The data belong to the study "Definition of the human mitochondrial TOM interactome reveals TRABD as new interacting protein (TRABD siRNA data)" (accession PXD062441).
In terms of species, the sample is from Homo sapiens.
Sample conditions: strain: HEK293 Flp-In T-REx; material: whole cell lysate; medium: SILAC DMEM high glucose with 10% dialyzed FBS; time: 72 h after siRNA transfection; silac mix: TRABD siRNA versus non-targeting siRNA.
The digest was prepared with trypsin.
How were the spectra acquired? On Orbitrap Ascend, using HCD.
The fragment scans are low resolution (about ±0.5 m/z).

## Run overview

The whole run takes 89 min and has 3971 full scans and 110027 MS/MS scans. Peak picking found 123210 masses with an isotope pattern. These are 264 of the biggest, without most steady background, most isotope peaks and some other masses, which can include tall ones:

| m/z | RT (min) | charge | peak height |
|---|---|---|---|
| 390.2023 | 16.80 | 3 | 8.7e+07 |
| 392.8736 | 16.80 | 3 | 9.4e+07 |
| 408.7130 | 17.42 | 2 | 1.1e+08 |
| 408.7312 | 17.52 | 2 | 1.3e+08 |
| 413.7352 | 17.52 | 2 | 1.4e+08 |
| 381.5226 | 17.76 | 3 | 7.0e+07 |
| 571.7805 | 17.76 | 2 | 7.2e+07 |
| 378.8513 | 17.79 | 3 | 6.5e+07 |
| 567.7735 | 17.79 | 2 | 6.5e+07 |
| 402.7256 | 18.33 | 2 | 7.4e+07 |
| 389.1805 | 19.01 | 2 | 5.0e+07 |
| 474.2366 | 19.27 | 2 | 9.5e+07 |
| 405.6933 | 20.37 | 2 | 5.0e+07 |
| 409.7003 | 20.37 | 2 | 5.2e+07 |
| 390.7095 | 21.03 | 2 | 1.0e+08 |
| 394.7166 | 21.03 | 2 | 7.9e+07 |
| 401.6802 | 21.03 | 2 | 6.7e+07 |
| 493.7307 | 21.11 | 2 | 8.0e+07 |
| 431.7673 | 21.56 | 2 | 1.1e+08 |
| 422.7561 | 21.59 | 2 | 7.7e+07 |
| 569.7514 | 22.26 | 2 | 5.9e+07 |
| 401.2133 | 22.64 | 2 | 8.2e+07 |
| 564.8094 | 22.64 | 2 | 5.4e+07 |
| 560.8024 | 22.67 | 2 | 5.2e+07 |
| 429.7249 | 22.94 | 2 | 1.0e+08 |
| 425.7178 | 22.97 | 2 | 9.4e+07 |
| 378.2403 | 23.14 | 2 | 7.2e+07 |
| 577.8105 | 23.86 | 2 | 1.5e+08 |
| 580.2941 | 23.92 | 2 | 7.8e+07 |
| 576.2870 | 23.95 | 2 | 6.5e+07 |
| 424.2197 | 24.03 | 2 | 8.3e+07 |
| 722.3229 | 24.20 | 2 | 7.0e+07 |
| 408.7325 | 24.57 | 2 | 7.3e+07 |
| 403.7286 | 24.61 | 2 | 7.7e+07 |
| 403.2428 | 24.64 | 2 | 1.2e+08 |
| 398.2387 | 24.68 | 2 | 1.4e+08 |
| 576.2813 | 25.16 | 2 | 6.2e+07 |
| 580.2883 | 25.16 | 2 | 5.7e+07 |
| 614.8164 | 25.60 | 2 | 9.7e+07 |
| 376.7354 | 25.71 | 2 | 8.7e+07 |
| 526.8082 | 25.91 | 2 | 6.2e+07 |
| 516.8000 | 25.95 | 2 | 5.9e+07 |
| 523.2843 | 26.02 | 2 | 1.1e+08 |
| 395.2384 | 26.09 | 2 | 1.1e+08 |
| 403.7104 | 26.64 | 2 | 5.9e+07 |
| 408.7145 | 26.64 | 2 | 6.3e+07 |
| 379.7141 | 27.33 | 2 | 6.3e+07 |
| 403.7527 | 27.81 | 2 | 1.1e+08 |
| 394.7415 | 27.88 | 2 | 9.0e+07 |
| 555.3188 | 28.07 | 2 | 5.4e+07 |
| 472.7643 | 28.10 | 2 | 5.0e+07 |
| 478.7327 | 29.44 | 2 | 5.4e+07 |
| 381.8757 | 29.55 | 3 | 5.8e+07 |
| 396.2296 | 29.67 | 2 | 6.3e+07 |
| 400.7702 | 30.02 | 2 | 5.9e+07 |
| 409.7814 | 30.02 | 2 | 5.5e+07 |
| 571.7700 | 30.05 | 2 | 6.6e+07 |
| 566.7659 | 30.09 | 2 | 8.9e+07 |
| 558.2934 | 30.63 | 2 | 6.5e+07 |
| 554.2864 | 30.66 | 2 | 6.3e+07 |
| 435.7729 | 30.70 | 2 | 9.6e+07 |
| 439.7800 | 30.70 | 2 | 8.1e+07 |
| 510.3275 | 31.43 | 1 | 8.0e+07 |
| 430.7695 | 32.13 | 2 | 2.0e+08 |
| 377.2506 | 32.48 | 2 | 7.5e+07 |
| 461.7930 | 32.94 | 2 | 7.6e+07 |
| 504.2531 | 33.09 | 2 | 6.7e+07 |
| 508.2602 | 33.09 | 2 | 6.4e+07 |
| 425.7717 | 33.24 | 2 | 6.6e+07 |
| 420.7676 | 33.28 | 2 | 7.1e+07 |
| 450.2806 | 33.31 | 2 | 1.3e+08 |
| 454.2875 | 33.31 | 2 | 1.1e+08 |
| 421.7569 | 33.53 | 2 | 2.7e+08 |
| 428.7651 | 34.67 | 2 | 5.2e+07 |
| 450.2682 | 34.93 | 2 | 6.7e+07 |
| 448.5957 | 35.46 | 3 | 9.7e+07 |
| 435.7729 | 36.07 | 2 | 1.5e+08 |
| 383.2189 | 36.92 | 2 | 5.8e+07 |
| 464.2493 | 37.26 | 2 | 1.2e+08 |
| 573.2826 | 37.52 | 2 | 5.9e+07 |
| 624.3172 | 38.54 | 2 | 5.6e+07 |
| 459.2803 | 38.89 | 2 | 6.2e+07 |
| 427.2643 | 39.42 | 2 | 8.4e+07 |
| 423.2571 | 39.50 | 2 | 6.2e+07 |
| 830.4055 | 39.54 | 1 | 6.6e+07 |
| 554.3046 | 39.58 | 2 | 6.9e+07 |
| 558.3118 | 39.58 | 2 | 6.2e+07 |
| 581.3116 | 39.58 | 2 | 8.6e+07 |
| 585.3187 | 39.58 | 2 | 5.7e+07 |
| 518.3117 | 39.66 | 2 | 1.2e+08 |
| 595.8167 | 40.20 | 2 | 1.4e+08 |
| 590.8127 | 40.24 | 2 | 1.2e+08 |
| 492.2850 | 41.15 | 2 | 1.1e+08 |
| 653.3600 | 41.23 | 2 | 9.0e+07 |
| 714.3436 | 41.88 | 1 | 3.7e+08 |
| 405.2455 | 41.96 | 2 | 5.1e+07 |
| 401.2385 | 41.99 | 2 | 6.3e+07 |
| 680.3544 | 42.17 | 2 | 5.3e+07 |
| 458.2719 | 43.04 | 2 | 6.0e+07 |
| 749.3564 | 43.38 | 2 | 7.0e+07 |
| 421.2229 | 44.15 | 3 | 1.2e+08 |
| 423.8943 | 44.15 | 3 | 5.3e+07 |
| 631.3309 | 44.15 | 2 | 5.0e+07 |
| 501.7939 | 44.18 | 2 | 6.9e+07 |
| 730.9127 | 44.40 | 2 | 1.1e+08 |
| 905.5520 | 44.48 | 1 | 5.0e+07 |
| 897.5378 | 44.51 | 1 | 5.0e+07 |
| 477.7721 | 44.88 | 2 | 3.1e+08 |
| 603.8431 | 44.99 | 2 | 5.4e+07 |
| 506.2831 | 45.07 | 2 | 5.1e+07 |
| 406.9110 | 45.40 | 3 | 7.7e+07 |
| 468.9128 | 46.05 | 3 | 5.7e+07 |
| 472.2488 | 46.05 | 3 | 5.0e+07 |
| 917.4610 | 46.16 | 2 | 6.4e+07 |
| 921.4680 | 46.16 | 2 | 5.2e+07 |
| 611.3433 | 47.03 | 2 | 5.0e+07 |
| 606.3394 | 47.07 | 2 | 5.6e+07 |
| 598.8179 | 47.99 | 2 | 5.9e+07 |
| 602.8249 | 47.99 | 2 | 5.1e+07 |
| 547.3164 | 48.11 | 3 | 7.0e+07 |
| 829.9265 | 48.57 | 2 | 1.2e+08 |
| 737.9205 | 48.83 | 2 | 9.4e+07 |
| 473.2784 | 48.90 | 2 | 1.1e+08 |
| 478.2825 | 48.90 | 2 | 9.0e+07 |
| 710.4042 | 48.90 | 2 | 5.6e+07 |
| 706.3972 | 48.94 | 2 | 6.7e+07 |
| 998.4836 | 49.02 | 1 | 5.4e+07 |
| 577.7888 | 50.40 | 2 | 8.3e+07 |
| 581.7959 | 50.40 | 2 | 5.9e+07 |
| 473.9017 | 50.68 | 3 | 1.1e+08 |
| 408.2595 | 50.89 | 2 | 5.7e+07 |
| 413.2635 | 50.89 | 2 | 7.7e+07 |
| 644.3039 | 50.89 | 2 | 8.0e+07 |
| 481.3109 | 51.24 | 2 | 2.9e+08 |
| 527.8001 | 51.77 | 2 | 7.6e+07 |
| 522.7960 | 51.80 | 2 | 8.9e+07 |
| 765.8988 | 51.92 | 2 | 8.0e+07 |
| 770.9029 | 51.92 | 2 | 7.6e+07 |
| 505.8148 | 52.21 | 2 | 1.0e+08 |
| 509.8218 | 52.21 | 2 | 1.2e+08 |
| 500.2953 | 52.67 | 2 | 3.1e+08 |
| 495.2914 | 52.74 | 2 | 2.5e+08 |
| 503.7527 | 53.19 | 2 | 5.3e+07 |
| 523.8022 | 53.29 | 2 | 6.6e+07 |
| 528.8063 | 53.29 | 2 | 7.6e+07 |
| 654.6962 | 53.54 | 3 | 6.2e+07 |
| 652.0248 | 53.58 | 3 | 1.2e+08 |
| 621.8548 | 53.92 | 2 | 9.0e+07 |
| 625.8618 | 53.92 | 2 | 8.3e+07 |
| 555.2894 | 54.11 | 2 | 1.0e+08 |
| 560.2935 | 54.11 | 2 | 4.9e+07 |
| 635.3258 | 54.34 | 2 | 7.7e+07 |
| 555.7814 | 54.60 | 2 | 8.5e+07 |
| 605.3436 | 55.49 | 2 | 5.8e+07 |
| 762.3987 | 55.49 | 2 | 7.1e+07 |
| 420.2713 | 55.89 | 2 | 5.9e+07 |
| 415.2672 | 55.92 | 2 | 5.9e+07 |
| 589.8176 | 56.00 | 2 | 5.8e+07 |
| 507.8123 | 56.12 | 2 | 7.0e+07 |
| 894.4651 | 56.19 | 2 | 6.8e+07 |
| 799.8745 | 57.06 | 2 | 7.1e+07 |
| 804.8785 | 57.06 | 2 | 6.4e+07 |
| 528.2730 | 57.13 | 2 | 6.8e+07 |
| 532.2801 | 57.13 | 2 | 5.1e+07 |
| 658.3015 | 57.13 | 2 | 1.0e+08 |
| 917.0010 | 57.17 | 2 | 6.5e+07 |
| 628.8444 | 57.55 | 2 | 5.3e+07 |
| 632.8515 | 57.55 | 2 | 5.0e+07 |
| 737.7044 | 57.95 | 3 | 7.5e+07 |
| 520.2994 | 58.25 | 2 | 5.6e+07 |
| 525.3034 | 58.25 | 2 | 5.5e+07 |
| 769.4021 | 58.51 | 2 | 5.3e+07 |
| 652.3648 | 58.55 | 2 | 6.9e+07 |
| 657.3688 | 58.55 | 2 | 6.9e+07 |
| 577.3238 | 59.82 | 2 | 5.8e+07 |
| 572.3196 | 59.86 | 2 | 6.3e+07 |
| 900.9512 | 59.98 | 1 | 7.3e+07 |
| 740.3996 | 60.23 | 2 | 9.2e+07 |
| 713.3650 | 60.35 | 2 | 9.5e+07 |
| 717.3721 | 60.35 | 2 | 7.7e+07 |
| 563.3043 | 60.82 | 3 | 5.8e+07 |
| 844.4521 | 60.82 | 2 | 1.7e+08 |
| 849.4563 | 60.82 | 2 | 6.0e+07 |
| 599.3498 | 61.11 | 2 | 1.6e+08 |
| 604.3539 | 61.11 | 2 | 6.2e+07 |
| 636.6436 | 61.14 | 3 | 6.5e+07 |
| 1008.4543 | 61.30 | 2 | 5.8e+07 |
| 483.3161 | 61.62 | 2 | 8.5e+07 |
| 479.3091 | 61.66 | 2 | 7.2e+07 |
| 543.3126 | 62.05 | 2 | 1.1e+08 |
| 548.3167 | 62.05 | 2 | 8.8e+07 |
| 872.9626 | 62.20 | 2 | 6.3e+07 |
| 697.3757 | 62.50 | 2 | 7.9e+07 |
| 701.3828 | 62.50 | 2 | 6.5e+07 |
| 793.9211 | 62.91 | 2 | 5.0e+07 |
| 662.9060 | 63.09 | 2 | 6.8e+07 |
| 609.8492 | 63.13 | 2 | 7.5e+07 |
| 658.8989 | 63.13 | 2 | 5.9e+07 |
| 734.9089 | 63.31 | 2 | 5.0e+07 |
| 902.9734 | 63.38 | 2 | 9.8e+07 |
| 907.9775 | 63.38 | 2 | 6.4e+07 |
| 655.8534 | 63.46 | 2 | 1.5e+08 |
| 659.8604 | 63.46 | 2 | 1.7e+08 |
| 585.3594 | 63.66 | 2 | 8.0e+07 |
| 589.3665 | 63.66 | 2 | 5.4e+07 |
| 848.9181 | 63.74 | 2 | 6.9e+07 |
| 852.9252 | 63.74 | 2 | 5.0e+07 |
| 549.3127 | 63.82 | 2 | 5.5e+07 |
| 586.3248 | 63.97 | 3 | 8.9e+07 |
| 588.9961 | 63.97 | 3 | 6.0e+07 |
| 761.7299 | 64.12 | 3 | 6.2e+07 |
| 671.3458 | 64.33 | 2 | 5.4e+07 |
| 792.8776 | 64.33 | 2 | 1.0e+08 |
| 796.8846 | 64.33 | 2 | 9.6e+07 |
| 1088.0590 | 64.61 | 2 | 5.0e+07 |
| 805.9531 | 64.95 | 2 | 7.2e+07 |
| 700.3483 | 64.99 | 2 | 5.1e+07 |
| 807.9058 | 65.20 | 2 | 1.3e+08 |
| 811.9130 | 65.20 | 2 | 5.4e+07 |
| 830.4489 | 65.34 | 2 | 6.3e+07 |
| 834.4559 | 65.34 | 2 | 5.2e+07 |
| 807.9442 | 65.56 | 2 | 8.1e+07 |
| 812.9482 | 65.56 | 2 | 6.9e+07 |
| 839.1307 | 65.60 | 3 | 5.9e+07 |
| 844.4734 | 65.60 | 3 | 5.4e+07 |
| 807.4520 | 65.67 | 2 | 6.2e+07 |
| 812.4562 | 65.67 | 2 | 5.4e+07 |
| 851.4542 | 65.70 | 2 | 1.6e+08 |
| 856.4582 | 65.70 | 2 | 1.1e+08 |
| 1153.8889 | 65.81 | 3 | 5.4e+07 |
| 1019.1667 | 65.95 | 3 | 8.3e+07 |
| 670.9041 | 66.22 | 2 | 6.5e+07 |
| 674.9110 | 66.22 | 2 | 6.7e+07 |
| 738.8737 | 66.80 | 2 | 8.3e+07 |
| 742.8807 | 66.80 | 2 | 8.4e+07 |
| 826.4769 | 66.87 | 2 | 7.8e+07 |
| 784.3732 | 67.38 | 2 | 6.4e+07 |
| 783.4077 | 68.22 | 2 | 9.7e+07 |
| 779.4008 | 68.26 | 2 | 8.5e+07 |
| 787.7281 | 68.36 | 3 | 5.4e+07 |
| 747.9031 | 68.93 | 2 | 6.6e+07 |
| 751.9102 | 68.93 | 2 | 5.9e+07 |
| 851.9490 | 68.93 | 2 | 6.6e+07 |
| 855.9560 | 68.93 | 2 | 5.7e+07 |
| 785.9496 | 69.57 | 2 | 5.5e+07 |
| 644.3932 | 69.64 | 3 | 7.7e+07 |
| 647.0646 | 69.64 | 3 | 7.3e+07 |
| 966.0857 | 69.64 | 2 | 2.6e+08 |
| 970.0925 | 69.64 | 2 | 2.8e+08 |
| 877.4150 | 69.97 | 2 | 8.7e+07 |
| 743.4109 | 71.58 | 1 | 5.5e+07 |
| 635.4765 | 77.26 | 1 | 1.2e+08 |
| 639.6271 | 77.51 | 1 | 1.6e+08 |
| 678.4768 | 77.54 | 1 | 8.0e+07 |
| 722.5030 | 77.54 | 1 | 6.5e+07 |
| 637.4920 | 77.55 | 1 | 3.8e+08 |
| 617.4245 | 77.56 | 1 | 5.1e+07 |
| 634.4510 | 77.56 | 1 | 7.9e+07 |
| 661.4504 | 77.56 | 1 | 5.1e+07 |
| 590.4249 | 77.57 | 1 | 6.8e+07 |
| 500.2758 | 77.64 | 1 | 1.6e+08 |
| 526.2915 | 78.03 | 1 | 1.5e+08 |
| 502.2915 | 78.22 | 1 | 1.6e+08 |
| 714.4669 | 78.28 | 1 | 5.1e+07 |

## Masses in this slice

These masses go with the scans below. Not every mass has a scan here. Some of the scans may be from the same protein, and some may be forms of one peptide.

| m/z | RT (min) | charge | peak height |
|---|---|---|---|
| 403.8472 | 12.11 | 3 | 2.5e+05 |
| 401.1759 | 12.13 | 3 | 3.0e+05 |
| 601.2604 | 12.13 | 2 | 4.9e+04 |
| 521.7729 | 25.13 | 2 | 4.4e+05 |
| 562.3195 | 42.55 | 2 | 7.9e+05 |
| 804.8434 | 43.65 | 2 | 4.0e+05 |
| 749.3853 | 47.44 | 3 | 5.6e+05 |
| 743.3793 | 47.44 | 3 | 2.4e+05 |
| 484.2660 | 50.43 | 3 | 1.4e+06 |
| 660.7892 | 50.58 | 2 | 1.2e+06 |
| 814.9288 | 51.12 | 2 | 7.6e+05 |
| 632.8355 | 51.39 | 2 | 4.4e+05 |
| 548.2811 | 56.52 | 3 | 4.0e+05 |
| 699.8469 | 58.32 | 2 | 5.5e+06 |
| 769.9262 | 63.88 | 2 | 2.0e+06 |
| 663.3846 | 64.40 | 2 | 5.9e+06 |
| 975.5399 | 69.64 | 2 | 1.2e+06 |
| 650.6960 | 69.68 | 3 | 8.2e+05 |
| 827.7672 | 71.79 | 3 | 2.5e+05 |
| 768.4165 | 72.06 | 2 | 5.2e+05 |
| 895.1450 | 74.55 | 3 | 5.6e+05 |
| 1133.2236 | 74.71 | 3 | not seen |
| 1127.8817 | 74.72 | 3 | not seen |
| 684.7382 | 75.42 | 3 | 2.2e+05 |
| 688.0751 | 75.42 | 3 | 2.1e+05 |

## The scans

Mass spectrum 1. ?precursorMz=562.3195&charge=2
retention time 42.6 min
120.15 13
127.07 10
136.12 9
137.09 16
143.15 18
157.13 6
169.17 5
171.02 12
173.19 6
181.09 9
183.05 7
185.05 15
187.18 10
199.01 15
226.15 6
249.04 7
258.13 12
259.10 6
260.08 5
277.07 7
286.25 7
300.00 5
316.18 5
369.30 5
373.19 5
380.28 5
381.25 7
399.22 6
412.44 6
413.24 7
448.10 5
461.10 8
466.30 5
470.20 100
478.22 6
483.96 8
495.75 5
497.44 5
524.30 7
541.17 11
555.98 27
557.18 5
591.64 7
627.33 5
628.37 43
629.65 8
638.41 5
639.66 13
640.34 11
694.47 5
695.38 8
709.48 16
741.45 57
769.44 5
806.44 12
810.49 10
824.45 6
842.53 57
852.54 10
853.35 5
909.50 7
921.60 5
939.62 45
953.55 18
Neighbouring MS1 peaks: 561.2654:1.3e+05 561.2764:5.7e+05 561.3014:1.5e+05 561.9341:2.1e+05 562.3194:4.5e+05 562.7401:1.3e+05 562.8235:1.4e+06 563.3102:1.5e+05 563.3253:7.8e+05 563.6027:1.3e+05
Explained peaks: 300.00 is y2 | 413.24 is y3 | 541.17 is y4 | 628.37 is y5 | 741.45 is y6 | 842.53 is y7 | 939.62 is y8 | 470.20 is y8(2+) | 524.30 is y4-NH3 | 478.22 is b5-H2O | 694.47 is b7-NH3 | 806.44 is b8-H2O | 157.13 is a2 | 185.05 is y1 or b2
Proposed peptide: LAPTLSQLDR(+10.01)
Certainty: almost certain, 99%

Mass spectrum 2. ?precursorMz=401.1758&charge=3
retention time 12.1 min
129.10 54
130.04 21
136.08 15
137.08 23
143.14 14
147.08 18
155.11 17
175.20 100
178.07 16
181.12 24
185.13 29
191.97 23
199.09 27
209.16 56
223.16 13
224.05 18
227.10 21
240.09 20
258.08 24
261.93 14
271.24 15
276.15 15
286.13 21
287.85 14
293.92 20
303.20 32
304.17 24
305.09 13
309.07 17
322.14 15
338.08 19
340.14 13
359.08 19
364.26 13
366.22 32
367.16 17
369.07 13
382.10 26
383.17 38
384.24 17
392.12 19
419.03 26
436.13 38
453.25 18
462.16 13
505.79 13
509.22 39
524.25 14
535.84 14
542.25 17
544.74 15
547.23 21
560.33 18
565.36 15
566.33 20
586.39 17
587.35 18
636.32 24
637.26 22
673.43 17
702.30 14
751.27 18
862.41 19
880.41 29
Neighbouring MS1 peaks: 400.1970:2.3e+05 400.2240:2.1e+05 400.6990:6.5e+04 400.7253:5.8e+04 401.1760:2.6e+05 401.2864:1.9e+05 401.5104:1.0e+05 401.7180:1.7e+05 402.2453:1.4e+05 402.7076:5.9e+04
Explained peaks: 147.08 is y1 | 276.15 is y2 | 436.13 is y3 | 565.36 is y4 | 636.32 is y5 | 751.27 is y6 | 880.41 is y7 | 509.22 is y8(2+) | 544.74 is y9(2+) | 185.13 is b2 | 322.14 is b3 | 566.33 is b5 | 129.10 is y1-H2O | 547.23 is y4-H2O
Proposed peptide: LAHEDAEC(+57.02)EK
Certainty: almost certain, 99%

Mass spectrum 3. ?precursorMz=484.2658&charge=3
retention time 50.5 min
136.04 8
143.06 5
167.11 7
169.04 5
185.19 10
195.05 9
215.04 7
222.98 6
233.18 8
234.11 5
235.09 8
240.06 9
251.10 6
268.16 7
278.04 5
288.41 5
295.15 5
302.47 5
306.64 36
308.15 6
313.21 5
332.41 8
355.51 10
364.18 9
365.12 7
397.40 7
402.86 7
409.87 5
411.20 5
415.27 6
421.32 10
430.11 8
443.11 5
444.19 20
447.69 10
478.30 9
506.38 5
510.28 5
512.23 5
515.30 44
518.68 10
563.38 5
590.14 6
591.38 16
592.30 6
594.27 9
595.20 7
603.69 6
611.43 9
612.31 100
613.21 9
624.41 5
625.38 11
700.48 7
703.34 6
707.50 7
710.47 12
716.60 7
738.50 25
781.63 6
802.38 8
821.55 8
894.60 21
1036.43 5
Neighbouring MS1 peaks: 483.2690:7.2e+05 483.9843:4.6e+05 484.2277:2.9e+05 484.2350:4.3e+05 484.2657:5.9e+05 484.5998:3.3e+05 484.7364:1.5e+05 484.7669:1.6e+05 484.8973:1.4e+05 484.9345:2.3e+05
Explained peaks: 185.19 is y1 | 313.21 is y2 | 444.19 is y3 | 515.30 is y4 | 612.31 is y5 | 306.64 is y5(2+) | 364.18 is b3 | 421.32 is b4 | 591.38 is b6 | 738.50 is b7 | 167.11 is y1-H2O | 594.27 is y5-H2O | 506.38 is a5 | 478.30 is p-H2O(3+) | 592.30 is b6+i | 613.21 is y5+i
Proposed peptide: ILHGLGFTPAMQR(+10.01)
Certainty: almost certain, 99%

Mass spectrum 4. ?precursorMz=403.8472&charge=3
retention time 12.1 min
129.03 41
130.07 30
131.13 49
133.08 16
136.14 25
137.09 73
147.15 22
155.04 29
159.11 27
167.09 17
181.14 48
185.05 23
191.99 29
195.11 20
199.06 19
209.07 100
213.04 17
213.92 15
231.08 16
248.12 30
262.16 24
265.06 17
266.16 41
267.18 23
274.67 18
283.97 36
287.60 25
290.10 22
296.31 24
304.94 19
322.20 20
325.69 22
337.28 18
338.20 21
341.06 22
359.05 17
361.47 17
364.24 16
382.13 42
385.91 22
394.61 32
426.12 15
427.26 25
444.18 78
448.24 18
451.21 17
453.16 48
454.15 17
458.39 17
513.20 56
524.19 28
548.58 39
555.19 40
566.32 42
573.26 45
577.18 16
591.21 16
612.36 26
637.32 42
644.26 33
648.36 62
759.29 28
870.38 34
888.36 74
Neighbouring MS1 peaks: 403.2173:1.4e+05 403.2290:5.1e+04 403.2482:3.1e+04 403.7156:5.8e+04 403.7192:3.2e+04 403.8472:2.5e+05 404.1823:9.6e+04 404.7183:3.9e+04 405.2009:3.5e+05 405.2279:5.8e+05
Against scan 2, this peptide measures about 8.01 Da heavier. The peaks in common include that scan's b2, b3 and b5. Moved by the same mass: scan 2's y1 to 155.04, y3 to 444.18, y4 to 573.26, y5 to 644.26, y6 to 759.29.
Explained peaks: 155.04 is y1 | 444.18 is y3 | 573.26 is y4 | 644.26 is y5 | 759.29 is y6 | 888.36 is y7 | 513.20 is y8(2+) | 548.58 is y9(2+) | 185.05 is b2 | 322.20 is b3 | 451.21 is b4 | 566.32 is b5 | 637.32 is b6 | 137.09 is y1-H2O | 167.09 is b2-H2O | 274.67 is b5-H2O(2+) | 283.97 is b5(2+) or y2
Proposed peptide: LAHEDAEC(+57.02)EK(+8.01)
Certainty: almost certain, 99%

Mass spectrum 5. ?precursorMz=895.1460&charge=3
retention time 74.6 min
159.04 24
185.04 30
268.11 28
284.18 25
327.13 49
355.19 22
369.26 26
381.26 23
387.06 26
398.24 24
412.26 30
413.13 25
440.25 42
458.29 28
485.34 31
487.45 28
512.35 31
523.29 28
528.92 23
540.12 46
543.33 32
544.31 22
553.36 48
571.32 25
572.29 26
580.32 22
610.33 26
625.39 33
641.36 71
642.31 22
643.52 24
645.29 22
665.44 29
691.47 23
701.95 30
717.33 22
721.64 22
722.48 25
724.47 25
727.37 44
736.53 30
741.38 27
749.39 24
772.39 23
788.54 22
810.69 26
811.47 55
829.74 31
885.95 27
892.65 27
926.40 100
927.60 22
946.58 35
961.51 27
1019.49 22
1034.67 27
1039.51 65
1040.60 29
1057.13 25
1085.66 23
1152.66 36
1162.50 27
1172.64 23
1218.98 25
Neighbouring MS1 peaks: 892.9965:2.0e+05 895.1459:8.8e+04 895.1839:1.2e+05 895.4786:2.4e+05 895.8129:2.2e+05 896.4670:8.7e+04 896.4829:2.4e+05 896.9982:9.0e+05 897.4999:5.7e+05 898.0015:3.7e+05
Explained peaks: 284.18 is y2 | 412.26 is y3 | 540.12 is y4 | 641.36 is y5 | 811.47 is y7 | 926.40 is y8 | 1039.51 is y9 | 1152.66 is y10 | 1057.13 is y19(2+) | 458.29 is b5 | 571.32 is b6 | 523.29 is y4-NH3 | 749.39 is y13-H2O(2+) | 440.25 is b5-H2O | 553.36 is b6-H2O | 543.33 is a6 | 642.31 is y5+i | 1040.60 is y9+i
Proposed peptide: SLSGLLPAQTSLEYALLDAVTQQEK(+8.01)
Certainty: highly likely, 90%

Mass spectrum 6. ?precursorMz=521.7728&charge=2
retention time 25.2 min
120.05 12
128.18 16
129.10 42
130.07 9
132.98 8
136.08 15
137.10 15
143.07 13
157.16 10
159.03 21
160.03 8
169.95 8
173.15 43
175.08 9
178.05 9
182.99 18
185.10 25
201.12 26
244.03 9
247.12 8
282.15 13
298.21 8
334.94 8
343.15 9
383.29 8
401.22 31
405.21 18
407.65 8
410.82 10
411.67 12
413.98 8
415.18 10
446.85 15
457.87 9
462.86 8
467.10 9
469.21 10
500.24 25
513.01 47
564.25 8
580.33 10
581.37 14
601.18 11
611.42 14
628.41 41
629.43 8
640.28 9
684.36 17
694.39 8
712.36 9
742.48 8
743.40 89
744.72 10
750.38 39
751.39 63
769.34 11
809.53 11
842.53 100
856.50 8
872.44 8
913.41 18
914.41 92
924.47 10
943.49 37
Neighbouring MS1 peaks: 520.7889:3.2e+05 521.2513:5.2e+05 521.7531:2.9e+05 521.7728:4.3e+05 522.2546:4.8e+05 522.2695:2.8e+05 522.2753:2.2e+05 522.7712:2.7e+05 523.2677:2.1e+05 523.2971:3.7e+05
Explained peaks: 185.10 is y1 | 401.22 is y3 | 500.24 is y4 | 628.41 is y5 | 743.40 is y6 | 842.53 is y7 | 943.49 is y8 | 201.12 is b2 | 415.18 is b4 | 173.15 is a2 | 282.15 is b3-H2O or y2-H2O | 513.01 is p-H2O(2+) | 629.43 is y5+i
Proposed peptide: VTVDQVTDR(+10.01)
Certainty: almost certain, 99%

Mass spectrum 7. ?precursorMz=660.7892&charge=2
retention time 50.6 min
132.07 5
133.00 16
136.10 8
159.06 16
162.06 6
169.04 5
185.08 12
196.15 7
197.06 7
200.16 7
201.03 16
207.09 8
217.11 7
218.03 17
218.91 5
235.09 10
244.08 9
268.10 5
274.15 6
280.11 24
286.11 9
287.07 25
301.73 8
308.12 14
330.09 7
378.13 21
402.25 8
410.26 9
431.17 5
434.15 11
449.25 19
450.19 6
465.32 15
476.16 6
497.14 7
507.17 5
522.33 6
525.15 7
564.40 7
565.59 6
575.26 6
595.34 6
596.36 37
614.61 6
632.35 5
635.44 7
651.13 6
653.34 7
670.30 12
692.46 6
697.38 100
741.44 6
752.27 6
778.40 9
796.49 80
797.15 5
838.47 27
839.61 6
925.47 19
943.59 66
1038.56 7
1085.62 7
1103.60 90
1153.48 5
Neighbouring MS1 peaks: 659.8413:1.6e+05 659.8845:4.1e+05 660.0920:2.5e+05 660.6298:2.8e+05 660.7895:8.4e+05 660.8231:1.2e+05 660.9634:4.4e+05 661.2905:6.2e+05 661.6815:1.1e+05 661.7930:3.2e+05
Explained peaks: 185.08 is y1 | 286.11 is y2 | 449.25 is y3 | 596.36 is y4 | 697.38 is y5 | 796.49 is y6 | 943.59 is y7 | 1103.60 is y8 | 632.35 is y9(2+) | 218.03 is b2 | 378.13 is b3 | 525.15 is b4 | 268.10 is y2-H2O | 431.17 is y3-H2O | 778.40 is y6-H2O | 925.47 is y7-H2O | 1085.62 is y8-H2O | 200.16 is b2-H2O | 201.03 is b2-NH3 | 507.17 is b4-H2O | 497.14 is a4 | 136.10 is imm Y | 450.19 is y3+i
Proposed peptide: GC(+57.02)C(+57.02)FVTFYTR(+10.01)
Certainty: almost certain, 99%

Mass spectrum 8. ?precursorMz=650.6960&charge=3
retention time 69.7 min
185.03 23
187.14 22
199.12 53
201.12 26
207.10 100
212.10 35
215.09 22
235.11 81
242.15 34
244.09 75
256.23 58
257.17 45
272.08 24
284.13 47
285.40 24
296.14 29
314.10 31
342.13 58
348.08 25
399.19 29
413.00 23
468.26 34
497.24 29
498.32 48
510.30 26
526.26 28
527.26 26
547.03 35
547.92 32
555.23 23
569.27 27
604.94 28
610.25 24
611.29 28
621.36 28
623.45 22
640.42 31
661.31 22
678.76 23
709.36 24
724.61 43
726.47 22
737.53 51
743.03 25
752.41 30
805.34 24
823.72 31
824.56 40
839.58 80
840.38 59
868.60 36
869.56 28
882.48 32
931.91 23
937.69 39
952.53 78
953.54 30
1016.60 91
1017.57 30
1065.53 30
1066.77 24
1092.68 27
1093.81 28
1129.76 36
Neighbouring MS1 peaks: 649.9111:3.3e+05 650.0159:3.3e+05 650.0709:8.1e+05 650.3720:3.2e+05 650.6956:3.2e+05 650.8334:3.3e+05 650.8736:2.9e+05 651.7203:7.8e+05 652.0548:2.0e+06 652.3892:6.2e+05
Explained peaks: 185.03 is y1 | 284.13 is y2 | 640.42 is y5 | 737.53 is y6 | 824.56 is y7 | 937.69 is y8 | 526.26 is y9(2+) | 604.94 is y11(2+) | 661.31 is y12(2+) | 201.12 is b2 | 314.10 is b3 | 623.45 is y5-NH3 | 510.30 is b5-H2O | 611.29 is b6-H2O | 498.32 is b10-H2O(2+)
Proposed peptide: EALVDTLTGILSPVQEVR(+10.01)
Certainty: almost certain, 99%

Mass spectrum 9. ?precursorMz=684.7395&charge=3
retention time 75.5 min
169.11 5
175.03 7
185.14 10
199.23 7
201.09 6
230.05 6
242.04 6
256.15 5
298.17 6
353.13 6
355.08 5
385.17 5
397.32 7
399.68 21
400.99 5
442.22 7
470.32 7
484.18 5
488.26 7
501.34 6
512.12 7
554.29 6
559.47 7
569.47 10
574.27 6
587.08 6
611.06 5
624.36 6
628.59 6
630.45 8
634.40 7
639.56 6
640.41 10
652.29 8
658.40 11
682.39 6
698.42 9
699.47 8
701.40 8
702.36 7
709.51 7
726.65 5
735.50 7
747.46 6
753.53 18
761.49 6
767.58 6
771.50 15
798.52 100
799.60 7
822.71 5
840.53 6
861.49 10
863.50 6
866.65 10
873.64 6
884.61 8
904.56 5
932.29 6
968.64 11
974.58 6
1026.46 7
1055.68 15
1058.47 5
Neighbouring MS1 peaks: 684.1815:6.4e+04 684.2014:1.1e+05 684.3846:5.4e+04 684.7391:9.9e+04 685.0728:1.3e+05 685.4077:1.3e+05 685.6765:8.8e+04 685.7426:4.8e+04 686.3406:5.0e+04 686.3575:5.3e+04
Explained peaks: 501.34 is y4 | 630.45 is y5 | 701.40 is y6 | 798.52 is y7 | 399.68 is y7(2+) | 968.64 is y9 | 1055.68 is y10 | 698.42 is y13(2+) | 658.40 is b7 | 771.50 is b8 | 884.61 is b9 | 185.14 is b2-H2O | 397.32 is b4-H2O | 569.47 is b6-H2O | 640.41 is b7-H2O | 753.53 is b8-H2O | 866.65 is b9-H2O | 799.60 is y7+i
Proposed peptide: TTVLTAALLLSGIPAEVINR
Certainty: almost certain, 99%

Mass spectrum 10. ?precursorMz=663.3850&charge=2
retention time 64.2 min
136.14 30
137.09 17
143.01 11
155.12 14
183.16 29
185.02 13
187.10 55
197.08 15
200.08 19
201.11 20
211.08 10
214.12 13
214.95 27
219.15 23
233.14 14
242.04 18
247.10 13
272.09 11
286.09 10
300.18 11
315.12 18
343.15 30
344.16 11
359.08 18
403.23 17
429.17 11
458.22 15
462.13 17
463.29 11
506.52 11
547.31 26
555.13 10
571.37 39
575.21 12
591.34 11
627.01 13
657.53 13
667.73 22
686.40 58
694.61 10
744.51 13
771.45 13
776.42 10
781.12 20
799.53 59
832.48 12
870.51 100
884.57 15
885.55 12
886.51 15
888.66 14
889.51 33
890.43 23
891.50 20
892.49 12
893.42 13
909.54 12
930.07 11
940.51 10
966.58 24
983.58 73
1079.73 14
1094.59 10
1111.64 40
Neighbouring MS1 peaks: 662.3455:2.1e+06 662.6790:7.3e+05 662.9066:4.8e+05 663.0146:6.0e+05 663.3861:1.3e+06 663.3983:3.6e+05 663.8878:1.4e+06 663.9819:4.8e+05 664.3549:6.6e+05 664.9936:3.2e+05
Explained peaks: 185.02 is y1 | 272.09 is y2 | 359.08 is y3 | 458.22 is y4 | 571.37 is y5 | 686.40 is y6 | 799.53 is y7 | 870.51 is y8 | 983.58 is y9 | 1111.64 is y10 | 343.15 is b3 | 966.58 is y9-NH3 | 1094.59 is y10-NH3 | 197.08 is b2-H2O | 187.10 is a2 | 315.12 is a3
Proposed peptide: TLQLALDLVSSR(+10.01)
Certainty: almost certain, 99%

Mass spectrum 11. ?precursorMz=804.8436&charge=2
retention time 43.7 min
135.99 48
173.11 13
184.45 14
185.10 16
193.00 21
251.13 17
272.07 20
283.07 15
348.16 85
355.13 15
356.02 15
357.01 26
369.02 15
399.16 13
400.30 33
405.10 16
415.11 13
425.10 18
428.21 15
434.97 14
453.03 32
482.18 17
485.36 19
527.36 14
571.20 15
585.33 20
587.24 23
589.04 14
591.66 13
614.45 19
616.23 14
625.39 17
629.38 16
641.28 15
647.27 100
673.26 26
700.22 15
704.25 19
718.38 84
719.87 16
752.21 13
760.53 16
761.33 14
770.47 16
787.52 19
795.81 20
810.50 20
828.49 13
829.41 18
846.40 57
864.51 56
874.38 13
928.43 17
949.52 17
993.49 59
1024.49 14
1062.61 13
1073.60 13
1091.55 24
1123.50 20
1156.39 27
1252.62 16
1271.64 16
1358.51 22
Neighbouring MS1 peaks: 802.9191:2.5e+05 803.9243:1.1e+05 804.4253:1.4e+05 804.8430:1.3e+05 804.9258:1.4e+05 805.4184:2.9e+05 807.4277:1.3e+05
Explained peaks: 185.10 is y1 | 348.16 is y2 | 647.27 is y5 | 718.38 is y6 | 846.40 is y7 | 993.49 is y8 | 1156.39 is y9 | 1271.64 is y10 | 1358.51 is y11 | 251.13 is b2 | 453.03 is b4 | 616.23 is b5 | 700.22 is y6-H2O | 829.41 is y7-NH3 | 874.38 is b7-NH3 | 425.10 is a4 | 795.81 is p-H2O(2+)
Proposed peptide: YSSDYFQAPSDYR(+10.01)
Certainty: almost certain, 99%

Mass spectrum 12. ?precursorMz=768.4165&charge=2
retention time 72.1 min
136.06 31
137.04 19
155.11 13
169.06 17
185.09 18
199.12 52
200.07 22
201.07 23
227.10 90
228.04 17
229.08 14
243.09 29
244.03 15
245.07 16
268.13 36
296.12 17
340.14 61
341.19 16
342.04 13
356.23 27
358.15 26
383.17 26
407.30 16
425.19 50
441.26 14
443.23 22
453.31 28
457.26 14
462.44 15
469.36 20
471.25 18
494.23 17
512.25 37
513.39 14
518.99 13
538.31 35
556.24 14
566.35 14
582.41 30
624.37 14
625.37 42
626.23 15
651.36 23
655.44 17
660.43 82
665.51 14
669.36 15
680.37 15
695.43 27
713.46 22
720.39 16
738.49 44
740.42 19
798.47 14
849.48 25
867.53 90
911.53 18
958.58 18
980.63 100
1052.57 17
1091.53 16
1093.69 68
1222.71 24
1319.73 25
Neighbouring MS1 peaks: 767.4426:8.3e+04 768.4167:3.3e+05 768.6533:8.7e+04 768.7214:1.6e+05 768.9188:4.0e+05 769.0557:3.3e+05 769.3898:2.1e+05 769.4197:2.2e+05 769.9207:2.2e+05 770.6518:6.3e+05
Explained peaks: 155.11 is y1 | 268.13 is y2 | 383.17 is y3 | 512.25 is y4 | 625.37 is y5 | 738.49 is y6 | 867.53 is y7 | 980.63 is y8 | 1093.69 is y9 | 1222.71 is y10 | 1319.73 is y11 | 660.43 is y11(2+) | 443.23 is b4 | 556.24 is b5 | 669.36 is b6 | 798.47 is b7 | 911.53 is b8 | 494.23 is y4-H2O | 849.48 is y7-H2O | 199.12 is b2-H2O | 296.12 is b3-H2O | 425.19 is b4-H2O | 651.36 is b6-H2O | 538.31 is b5-H2O or y9-H2O(2+) | 513.39 is y4+i | 626.23 is y5+i
Proposed peptide: ESPELLELIEDLK(+8.01)
Certainty: almost certain, 99%

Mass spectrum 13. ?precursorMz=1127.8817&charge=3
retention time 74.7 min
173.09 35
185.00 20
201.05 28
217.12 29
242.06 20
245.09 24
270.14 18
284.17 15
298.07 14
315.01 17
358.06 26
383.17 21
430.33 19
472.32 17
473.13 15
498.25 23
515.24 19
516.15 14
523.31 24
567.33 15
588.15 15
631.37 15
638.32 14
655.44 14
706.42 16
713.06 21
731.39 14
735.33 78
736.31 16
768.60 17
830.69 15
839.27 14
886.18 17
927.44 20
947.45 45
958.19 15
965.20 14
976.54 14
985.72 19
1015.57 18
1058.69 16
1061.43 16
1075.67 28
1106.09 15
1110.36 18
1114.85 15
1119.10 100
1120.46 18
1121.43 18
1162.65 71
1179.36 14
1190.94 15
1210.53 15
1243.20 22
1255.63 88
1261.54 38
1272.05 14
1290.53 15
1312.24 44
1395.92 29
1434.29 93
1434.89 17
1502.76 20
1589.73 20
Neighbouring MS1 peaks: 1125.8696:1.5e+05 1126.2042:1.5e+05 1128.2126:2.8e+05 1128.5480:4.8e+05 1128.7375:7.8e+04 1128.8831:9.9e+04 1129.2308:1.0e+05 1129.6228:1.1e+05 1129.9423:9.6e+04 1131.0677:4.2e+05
Explained peaks: 523.31 is y4 | 638.32 is y5 | 735.33 is y6 | 947.45 is y8 | 1075.67 is y9 | 1261.54 is y11 | 631.37 is y11(2+) | 1119.10 is y19(2+) | 1162.65 is y20(2+) | 1255.63 is y21(2+) | 1312.24 is y22(2+) | 1434.29 is y24(2+) | 201.05 is b2 | 515.24 is b5 | 1058.69 is b9 | 270.14 is b3-H2O | 383.17 is b4-H2O | 498.25 is b5-NH3 | 173.09 is a2 | 731.39 is a7 | 736.31 is y6+i
Proposed peptide: SLSLNPFLWSPFESLC(+57.02)EIGEKPDPDQTFK
Certainty: highly likely, 90%

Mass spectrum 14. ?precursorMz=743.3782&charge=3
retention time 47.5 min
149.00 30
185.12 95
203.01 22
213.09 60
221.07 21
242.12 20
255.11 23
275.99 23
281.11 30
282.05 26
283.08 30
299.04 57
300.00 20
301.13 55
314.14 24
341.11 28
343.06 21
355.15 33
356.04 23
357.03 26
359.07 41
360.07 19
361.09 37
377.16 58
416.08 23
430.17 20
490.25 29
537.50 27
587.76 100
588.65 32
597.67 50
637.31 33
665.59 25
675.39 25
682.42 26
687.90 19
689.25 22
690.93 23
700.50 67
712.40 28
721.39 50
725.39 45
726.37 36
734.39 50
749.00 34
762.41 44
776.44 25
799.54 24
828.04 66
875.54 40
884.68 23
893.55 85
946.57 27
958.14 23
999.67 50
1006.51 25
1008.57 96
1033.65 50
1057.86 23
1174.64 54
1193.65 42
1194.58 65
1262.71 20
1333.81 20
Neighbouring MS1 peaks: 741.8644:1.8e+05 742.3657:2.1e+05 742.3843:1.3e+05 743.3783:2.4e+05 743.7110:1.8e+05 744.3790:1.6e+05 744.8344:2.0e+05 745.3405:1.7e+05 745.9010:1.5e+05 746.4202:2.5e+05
Explained peaks: 675.39 is y6 | 762.41 is y7 | 875.54 is y8 | 946.57 is y9 | 1033.65 is y10 | 1262.71 is y12 | 1333.81 is y13 | 749.00 is y14(2+) | 799.54 is y15(2+) | 828.04 is y16(2+) | 893.55 is y17(2+) | 958.14 is y18(2+) | 1008.57 is y19(2+) | 1057.86 is y20(2+) | 213.09 is b2 | 314.14 is b3 | 884.68 is y17-H2O(2+) | 185.12 is a2
Proposed peptide: LVTEMGTYATQSALSSSRPTK
Certainty: almost certain, 99%

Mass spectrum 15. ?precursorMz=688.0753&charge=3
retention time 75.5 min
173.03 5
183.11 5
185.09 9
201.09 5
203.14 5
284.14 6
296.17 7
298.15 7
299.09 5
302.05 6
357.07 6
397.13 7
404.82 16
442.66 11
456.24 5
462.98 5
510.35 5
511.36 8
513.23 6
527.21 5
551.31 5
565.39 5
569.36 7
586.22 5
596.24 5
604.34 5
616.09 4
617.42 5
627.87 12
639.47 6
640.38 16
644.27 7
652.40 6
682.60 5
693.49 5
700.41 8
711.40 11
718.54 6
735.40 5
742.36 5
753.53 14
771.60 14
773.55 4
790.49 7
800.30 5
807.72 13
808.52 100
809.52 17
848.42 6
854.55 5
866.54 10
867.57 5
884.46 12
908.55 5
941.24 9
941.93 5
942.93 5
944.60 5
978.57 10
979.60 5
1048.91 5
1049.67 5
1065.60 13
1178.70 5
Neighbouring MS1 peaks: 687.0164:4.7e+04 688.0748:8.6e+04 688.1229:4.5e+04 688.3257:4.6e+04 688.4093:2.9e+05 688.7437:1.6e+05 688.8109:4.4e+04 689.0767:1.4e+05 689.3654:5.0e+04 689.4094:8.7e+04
Relative to scan 9, the neutral mass is about 10.01 Da heavier. Recurring here: scan 9's b8 and b9. Shifted by that mass, divided by the ion's charge: that scan's y4 to 511.36, y5 to 640.38, y6 to 711.40, y7 to 808.52, y7(2+) to 404.82.
Explained peaks: 185.09 is y1 | 511.36 is y4 | 640.38 is y5 | 711.40 is y6 | 808.52 is y7 | 404.82 is y7(2+) | 978.57 is y9 | 1065.60 is y10 | 1178.70 is y11 | 203.14 is b2 | 771.60 is b8 | 884.46 is b9 | 627.87 is b13(2+) | 693.49 is y6-H2O | 790.49 is y7-H2O | 284.14 is b3-H2O | 569.36 is b6-H2O | 753.53 is b8-H2O | 866.54 is b9-H2O | 809.52 is y7+i | 867.57 is b9-H2O+i
Proposed peptide: TTVLTAALLLSGIPAEVINR(+10.01)
Certainty: almost certain, 98%

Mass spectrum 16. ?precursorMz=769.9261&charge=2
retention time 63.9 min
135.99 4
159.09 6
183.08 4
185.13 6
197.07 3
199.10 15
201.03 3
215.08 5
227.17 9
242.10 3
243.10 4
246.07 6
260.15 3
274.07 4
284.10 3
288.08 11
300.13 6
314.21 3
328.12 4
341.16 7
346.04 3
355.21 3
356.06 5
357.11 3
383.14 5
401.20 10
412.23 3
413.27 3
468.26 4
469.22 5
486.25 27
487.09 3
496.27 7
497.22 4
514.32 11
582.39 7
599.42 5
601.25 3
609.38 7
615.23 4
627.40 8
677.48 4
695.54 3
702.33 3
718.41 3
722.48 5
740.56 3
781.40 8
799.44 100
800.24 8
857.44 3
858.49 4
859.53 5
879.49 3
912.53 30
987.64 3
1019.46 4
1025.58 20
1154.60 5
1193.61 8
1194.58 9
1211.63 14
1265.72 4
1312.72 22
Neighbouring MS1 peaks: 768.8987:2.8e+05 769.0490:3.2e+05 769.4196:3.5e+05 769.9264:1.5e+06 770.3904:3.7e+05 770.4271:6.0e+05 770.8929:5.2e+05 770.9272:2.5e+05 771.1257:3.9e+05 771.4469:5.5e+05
Explained peaks: 185.13 is y1 | 486.25 is y4 | 601.25 is y5 | 702.33 is y6 | 799.44 is y7 | 912.53 is y8 | 1025.58 is y9 | 1154.60 is y10 | 1211.63 is y11 | 1312.72 is y12 | 227.17 is b2 | 328.12 is b3 | 514.32 is b5 | 627.40 is b6 | 740.56 is b7 | 412.23 is y3-NH3 | 468.26 is y4-H2O | 469.22 is y4-NH3 | 781.40 is y7-H2O | 1193.61 is y11-H2O | 1194.58 is y11-NH3 | 496.27 is b5-H2O | 609.38 is b6-H2O | 722.48 is b7-H2O | 199.10 is a2 | 599.42 is a6 | 487.09 is y4+i
Proposed peptide: LLTGELLPTDGMIR(+10.01)
Certainty: almost certain, 99%

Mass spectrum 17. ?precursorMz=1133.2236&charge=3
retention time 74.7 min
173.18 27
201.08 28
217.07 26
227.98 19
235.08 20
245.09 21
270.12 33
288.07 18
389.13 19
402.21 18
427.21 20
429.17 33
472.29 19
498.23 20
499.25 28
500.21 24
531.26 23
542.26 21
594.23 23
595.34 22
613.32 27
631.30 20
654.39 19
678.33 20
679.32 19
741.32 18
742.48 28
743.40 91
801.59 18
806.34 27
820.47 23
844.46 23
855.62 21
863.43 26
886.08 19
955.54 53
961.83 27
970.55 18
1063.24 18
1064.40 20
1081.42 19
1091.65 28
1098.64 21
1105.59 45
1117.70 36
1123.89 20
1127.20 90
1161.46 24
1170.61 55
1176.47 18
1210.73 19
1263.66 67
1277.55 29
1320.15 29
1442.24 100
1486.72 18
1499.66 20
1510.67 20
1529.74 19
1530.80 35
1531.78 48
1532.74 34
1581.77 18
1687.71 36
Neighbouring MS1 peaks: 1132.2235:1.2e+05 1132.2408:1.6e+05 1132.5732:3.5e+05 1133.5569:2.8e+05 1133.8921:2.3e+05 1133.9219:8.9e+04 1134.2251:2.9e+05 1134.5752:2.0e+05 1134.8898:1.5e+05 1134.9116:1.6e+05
Relative to scan 13, the neutral mass is about 16.03 Da heavier. The peaks in common include that scan's b2. Moved by the same mass, divided by the ion's charge: scan 13's y9 to 1091.65, y11 to 1277.55, y19(2+) to 1127.20, y20(2+) to 1170.61, y21(2+) to 1263.66.
Explained peaks: 531.26 is y4 | 743.40 is y6 | 955.54 is y8 | 1091.65 is y9 | 1277.55 is y11 | 1127.20 is y19(2+) | 1170.61 is y20(2+) | 1263.66 is y21(2+) | 1320.15 is y22(2+) | 1442.24 is y24(2+) | 961.83 is y24(3+) | 1499.66 is y25(2+) | 201.08 is b2 | 288.07 is b3 | 270.12 is b3-H2O | 498.23 is b5-NH3 | 594.23 is b6-H2O | 741.32 is b7-H2O | 742.48 is b7-NH3 | 173.18 is a2 | 844.46 is a8
Proposed peptide: SLSLNPFLWSPFESLC(+57.02)EIGEK(+8.01)PDPDQTFK(+8.01)
Certainty: highly likely, 90%

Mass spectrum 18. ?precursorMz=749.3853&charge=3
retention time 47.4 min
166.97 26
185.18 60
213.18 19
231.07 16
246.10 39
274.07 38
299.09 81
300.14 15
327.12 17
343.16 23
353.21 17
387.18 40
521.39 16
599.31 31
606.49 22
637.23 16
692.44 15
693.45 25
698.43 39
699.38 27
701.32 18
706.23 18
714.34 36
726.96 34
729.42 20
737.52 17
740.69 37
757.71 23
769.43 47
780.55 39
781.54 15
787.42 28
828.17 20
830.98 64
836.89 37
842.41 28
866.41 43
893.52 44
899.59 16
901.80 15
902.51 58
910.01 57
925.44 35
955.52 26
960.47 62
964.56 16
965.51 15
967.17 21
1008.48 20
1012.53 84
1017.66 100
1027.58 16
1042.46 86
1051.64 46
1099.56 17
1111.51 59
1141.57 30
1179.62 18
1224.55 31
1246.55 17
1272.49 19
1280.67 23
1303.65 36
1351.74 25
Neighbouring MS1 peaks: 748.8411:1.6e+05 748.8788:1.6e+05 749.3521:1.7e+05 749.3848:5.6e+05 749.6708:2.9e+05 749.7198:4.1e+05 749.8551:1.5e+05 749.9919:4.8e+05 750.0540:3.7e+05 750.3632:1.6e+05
Compared with scan 14, this peptide measures about 18.02 Da heavier. The peaks in common include scan 14's b2. Shifted by that mass: scan 14's y6 to 693.45, y7 to 780.55, y8 to 893.52, y9 to 964.56, y10 to 1051.64.
Explained peaks: 353.21 is y3 | 606.49 is y5 | 693.45 is y6 | 780.55 is y7 | 893.52 is y8 | 964.56 is y9 | 1051.64 is y10 | 1179.62 is y11 | 1280.67 is y12 | 1351.74 is y13 | 836.89 is y16(2+) | 902.51 is y17(2+) | 967.17 is y18(2+) | 1017.66 is y19(2+) | 213.18 is b2 | 828.17 is y16-H2O(2+) | 714.34 is b7-H2O | 185.18 is a2 | 781.54 is y7+i
Proposed peptide: LVTEMGTYATQSALSSSR(+10.01)PTK(+8.01)
Certainty: almost certain, 99%

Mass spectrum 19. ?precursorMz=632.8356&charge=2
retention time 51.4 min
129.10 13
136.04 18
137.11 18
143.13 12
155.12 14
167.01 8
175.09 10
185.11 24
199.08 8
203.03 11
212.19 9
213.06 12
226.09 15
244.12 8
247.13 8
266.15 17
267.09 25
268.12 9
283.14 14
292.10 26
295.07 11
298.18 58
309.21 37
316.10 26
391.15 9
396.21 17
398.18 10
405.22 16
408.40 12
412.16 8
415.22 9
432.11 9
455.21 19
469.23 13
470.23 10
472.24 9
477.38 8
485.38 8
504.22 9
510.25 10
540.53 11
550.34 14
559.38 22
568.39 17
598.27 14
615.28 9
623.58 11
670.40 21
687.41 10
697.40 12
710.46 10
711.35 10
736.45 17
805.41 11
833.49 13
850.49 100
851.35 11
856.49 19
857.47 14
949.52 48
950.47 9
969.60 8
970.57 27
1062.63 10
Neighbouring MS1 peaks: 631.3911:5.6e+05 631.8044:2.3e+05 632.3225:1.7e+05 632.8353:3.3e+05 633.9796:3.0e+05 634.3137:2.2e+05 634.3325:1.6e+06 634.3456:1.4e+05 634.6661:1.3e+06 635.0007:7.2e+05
Explained peaks: 155.12 is y1 | 283.14 is y2 | 396.21 is y3 | 559.38 is y4 | 687.41 is y5 | 850.49 is y6 | 949.52 is y7 | 1062.63 is y8 | 203.03 is b2 | 316.10 is b3 | 415.22 is b4 | 266.15 is y2-NH3 | 670.40 is y5-NH3 | 185.11 is b2-H2O | 298.18 is b3-H2O | 175.09 is a2 | 136.04 is imm Y | 950.47 is y7+i
Proposed peptide: DSLVYQYLQK(+8.01)
Certainty: almost certain, 99%

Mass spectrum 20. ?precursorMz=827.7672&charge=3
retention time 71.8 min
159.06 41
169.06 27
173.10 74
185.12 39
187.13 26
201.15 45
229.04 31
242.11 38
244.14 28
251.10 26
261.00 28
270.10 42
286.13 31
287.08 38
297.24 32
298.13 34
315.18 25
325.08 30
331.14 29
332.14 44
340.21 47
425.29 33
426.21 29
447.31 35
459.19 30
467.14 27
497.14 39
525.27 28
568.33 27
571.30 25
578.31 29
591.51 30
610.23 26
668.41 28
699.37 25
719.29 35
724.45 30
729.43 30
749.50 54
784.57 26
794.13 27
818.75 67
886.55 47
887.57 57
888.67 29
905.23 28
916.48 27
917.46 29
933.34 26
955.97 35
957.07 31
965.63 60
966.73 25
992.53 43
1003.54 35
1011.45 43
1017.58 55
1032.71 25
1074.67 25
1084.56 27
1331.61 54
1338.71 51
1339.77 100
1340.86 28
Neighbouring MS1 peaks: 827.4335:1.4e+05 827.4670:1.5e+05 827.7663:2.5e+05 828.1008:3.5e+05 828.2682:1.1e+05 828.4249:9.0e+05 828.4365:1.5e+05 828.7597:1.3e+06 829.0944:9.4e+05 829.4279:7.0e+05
Explained peaks: 185.12 is y1 | 719.29 is y5 | 1017.58 is y8 | 1331.61 is y10 | 955.97 is y16(2+) | 1084.56 is y18(2+) | 201.15 is b2 | 571.30 is b5 | 668.41 is b6 | 331.14 is y2-NH3 | 173.10 is a2 | 794.13 is y13(2+) or y20(3+) | 159.06 is imm W
Proposed peptide: TVLQEPVQAAIWQALNHYAYR(+10.01)
Certainty: almost certain, 99%

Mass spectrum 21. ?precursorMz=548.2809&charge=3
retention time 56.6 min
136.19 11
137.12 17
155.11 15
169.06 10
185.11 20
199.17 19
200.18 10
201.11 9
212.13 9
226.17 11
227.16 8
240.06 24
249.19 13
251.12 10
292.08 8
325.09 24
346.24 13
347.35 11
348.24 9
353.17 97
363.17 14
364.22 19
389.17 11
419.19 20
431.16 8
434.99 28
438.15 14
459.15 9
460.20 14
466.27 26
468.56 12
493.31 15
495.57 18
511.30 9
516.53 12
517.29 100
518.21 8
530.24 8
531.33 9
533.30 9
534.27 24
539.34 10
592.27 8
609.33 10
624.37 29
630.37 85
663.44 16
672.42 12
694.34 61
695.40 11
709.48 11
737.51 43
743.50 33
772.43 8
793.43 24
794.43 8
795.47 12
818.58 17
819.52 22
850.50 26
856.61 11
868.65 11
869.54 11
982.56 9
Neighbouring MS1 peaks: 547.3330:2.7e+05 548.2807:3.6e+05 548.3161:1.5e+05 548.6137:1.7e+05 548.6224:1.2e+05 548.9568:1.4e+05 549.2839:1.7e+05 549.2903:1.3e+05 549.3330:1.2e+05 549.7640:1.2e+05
Explained peaks: 185.11 is y1 | 348.24 is y2 | 419.19 is y3 | 534.27 is y4 | 694.34 is y5 | 793.43 is y6 | 227.16 is b2 | 364.22 is b3 | 493.31 is b4 | 624.37 is b5 | 737.51 is b6 | 850.50 is b7 | 517.29 is y4-NH3 | 346.24 is b3-H2O | 199.17 is a2 | 136.19 is imm Y | 518.21 is y4-NH3+i | 695.40 is y5+i | 794.43 is y6+i
Proposed peptide: LLHEMILVC(+57.02)DAYR(+10.01)
Certainty: almost certain, 99%

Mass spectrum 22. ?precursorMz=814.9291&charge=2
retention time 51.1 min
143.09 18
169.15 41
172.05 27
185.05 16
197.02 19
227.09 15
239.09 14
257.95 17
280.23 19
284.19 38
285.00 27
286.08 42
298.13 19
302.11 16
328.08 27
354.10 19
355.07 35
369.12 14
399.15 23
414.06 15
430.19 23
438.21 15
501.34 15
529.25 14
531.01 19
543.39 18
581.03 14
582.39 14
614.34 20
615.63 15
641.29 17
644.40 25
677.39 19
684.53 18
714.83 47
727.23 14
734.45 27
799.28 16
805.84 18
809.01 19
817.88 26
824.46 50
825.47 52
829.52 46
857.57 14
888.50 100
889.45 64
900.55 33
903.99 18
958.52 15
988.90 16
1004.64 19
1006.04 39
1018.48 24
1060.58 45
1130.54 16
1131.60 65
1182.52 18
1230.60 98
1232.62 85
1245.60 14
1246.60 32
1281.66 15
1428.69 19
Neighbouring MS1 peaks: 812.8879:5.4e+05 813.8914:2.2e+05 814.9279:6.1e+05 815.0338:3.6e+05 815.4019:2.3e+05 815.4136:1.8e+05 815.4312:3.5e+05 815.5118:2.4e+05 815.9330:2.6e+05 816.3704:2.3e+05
Explained peaks: 302.11 is y2 | 430.19 is y3 | 543.39 is y4 | 644.40 is y5 | 829.52 is y7 | 900.55 is y8 | 1060.58 is y9 | 531.01 is y9(2+) | 1131.60 is y10 | 1232.62 is y11 | 1428.69 is y13 | 714.83 is y13(2+) | 298.13 is b3 | 857.57 is b9 | 284.19 is y2-H2O | 280.23 is b3-H2O | 1182.52 is b12-NH3 | 805.84 is p-H2O(2+)
Proposed peptide: LSPVTAC(+57.02)AGQTLQFK(+8.01)
Certainty: almost certain, 99%

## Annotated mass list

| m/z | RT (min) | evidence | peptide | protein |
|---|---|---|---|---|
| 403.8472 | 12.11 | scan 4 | LAHEDAEC(+57.02)EK(+8.01) | ABCF2 |
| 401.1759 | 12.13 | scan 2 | LAHEDAEC(+57.02)EK | ABCF2 |
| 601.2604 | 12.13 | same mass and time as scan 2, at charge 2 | LAHEDAEC(+57.02)EK | ABCF2 |
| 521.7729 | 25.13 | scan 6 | VTVDQVTDR(+10.01) | NHLRC2 |
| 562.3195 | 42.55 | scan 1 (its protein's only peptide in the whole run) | LAPTLSQLDR(+10.01) | ASCC2 (rests on one peptide) |
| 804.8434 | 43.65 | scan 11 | YSSDYFQAPSDYR(+10.01) | LGALS3BP |
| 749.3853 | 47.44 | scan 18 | LVTEMGTYATQSALSSSR(+10.01)PTK(+8.01) | COPB1 |
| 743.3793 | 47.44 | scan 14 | LVTEMGTYATQSALSSSRPTK | COPB1 |
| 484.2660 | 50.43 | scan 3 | ILHGLGFTPAMQR(+10.01) | ABCF2 |
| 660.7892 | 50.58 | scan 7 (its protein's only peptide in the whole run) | GC(+57.02)C(+57.02)FVTFYTR(+10.01) | CELF1 (or a close relative) (rests on one peptide) |
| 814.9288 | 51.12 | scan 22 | LSPVTAC(+57.02)AGQTLQFK(+8.01) | NHLRC2 |
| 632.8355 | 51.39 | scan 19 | DSLVYQYLQK(+8.01) | NHLRC2 |
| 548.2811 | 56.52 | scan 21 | LLHEMILVC(+57.02)DAYR(+10.01) | COPB1 |
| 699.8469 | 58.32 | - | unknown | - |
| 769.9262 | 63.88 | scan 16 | LLTGELLPTDGMIR(+10.01) | ABCF2 |
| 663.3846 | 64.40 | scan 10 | TLQLALDLVSSR(+10.01) | COPB1 |
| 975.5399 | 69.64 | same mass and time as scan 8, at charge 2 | EALVDTLTGILSPVQEVR(+10.01) | IPO9 |
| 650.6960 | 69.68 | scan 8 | EALVDTLTGILSPVQEVR(+10.01) | IPO9 |
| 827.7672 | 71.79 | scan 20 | TVLQEPVQAAIWQALNHYAYR(+10.01) | CDC27 |
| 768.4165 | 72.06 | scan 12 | ESPELLELIEDLK(+8.01) | UTP3 |
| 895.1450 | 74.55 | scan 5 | SLSGLLPAQTSLEYALLDAVTQQEK(+8.01) | NHLRC2 |
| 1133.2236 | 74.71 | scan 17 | SLSLNPFLWSPFESLC(+57.02)EIGEK(+8.01)PDPDQTFK(+8.01) | CDC27 |
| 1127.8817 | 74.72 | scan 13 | SLSLNPFLWSPFESLC(+57.02)EIGEKPDPDQTFK | CDC27 |
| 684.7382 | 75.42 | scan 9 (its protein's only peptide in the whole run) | TTVLTAALLLSGIPAEVINR | CAMLG (rests on one peptide) |
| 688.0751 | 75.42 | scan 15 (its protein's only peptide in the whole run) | TTVLTAALLLSGIPAEVINR(+10.01) | CAMLG (rests on one peptide) |

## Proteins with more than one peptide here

- Scans 2, 3, 4 and 16: 3 peptides of ATP-binding cassette sub-family F member 2 (ABCF2, Q9UG63). These scans cover residues 179-188, 211-223 and 442-455 of its 623 residues.
- Scans 5, 6, 19 and 22: 4 peptides of NHL repeat-containing protein 2 (NHLRC2, Q8NBF2). These scans cover residues 10-44, 229-237 and 603-617 of its 726 residues.
- Scans 10, 14, 18 and 21: 3 peptides of Coatomer subunit beta (COPB1, P53618). These scans cover residues 94-106, 340-351 and 514-534 of its 953 residues.
- Scans 13, 17 and 20: 2 peptides of Cell division cycle protein 27 homolog (CDC27, P30260). These scans cover residues 2-22 and 141-169 of its 824 residues.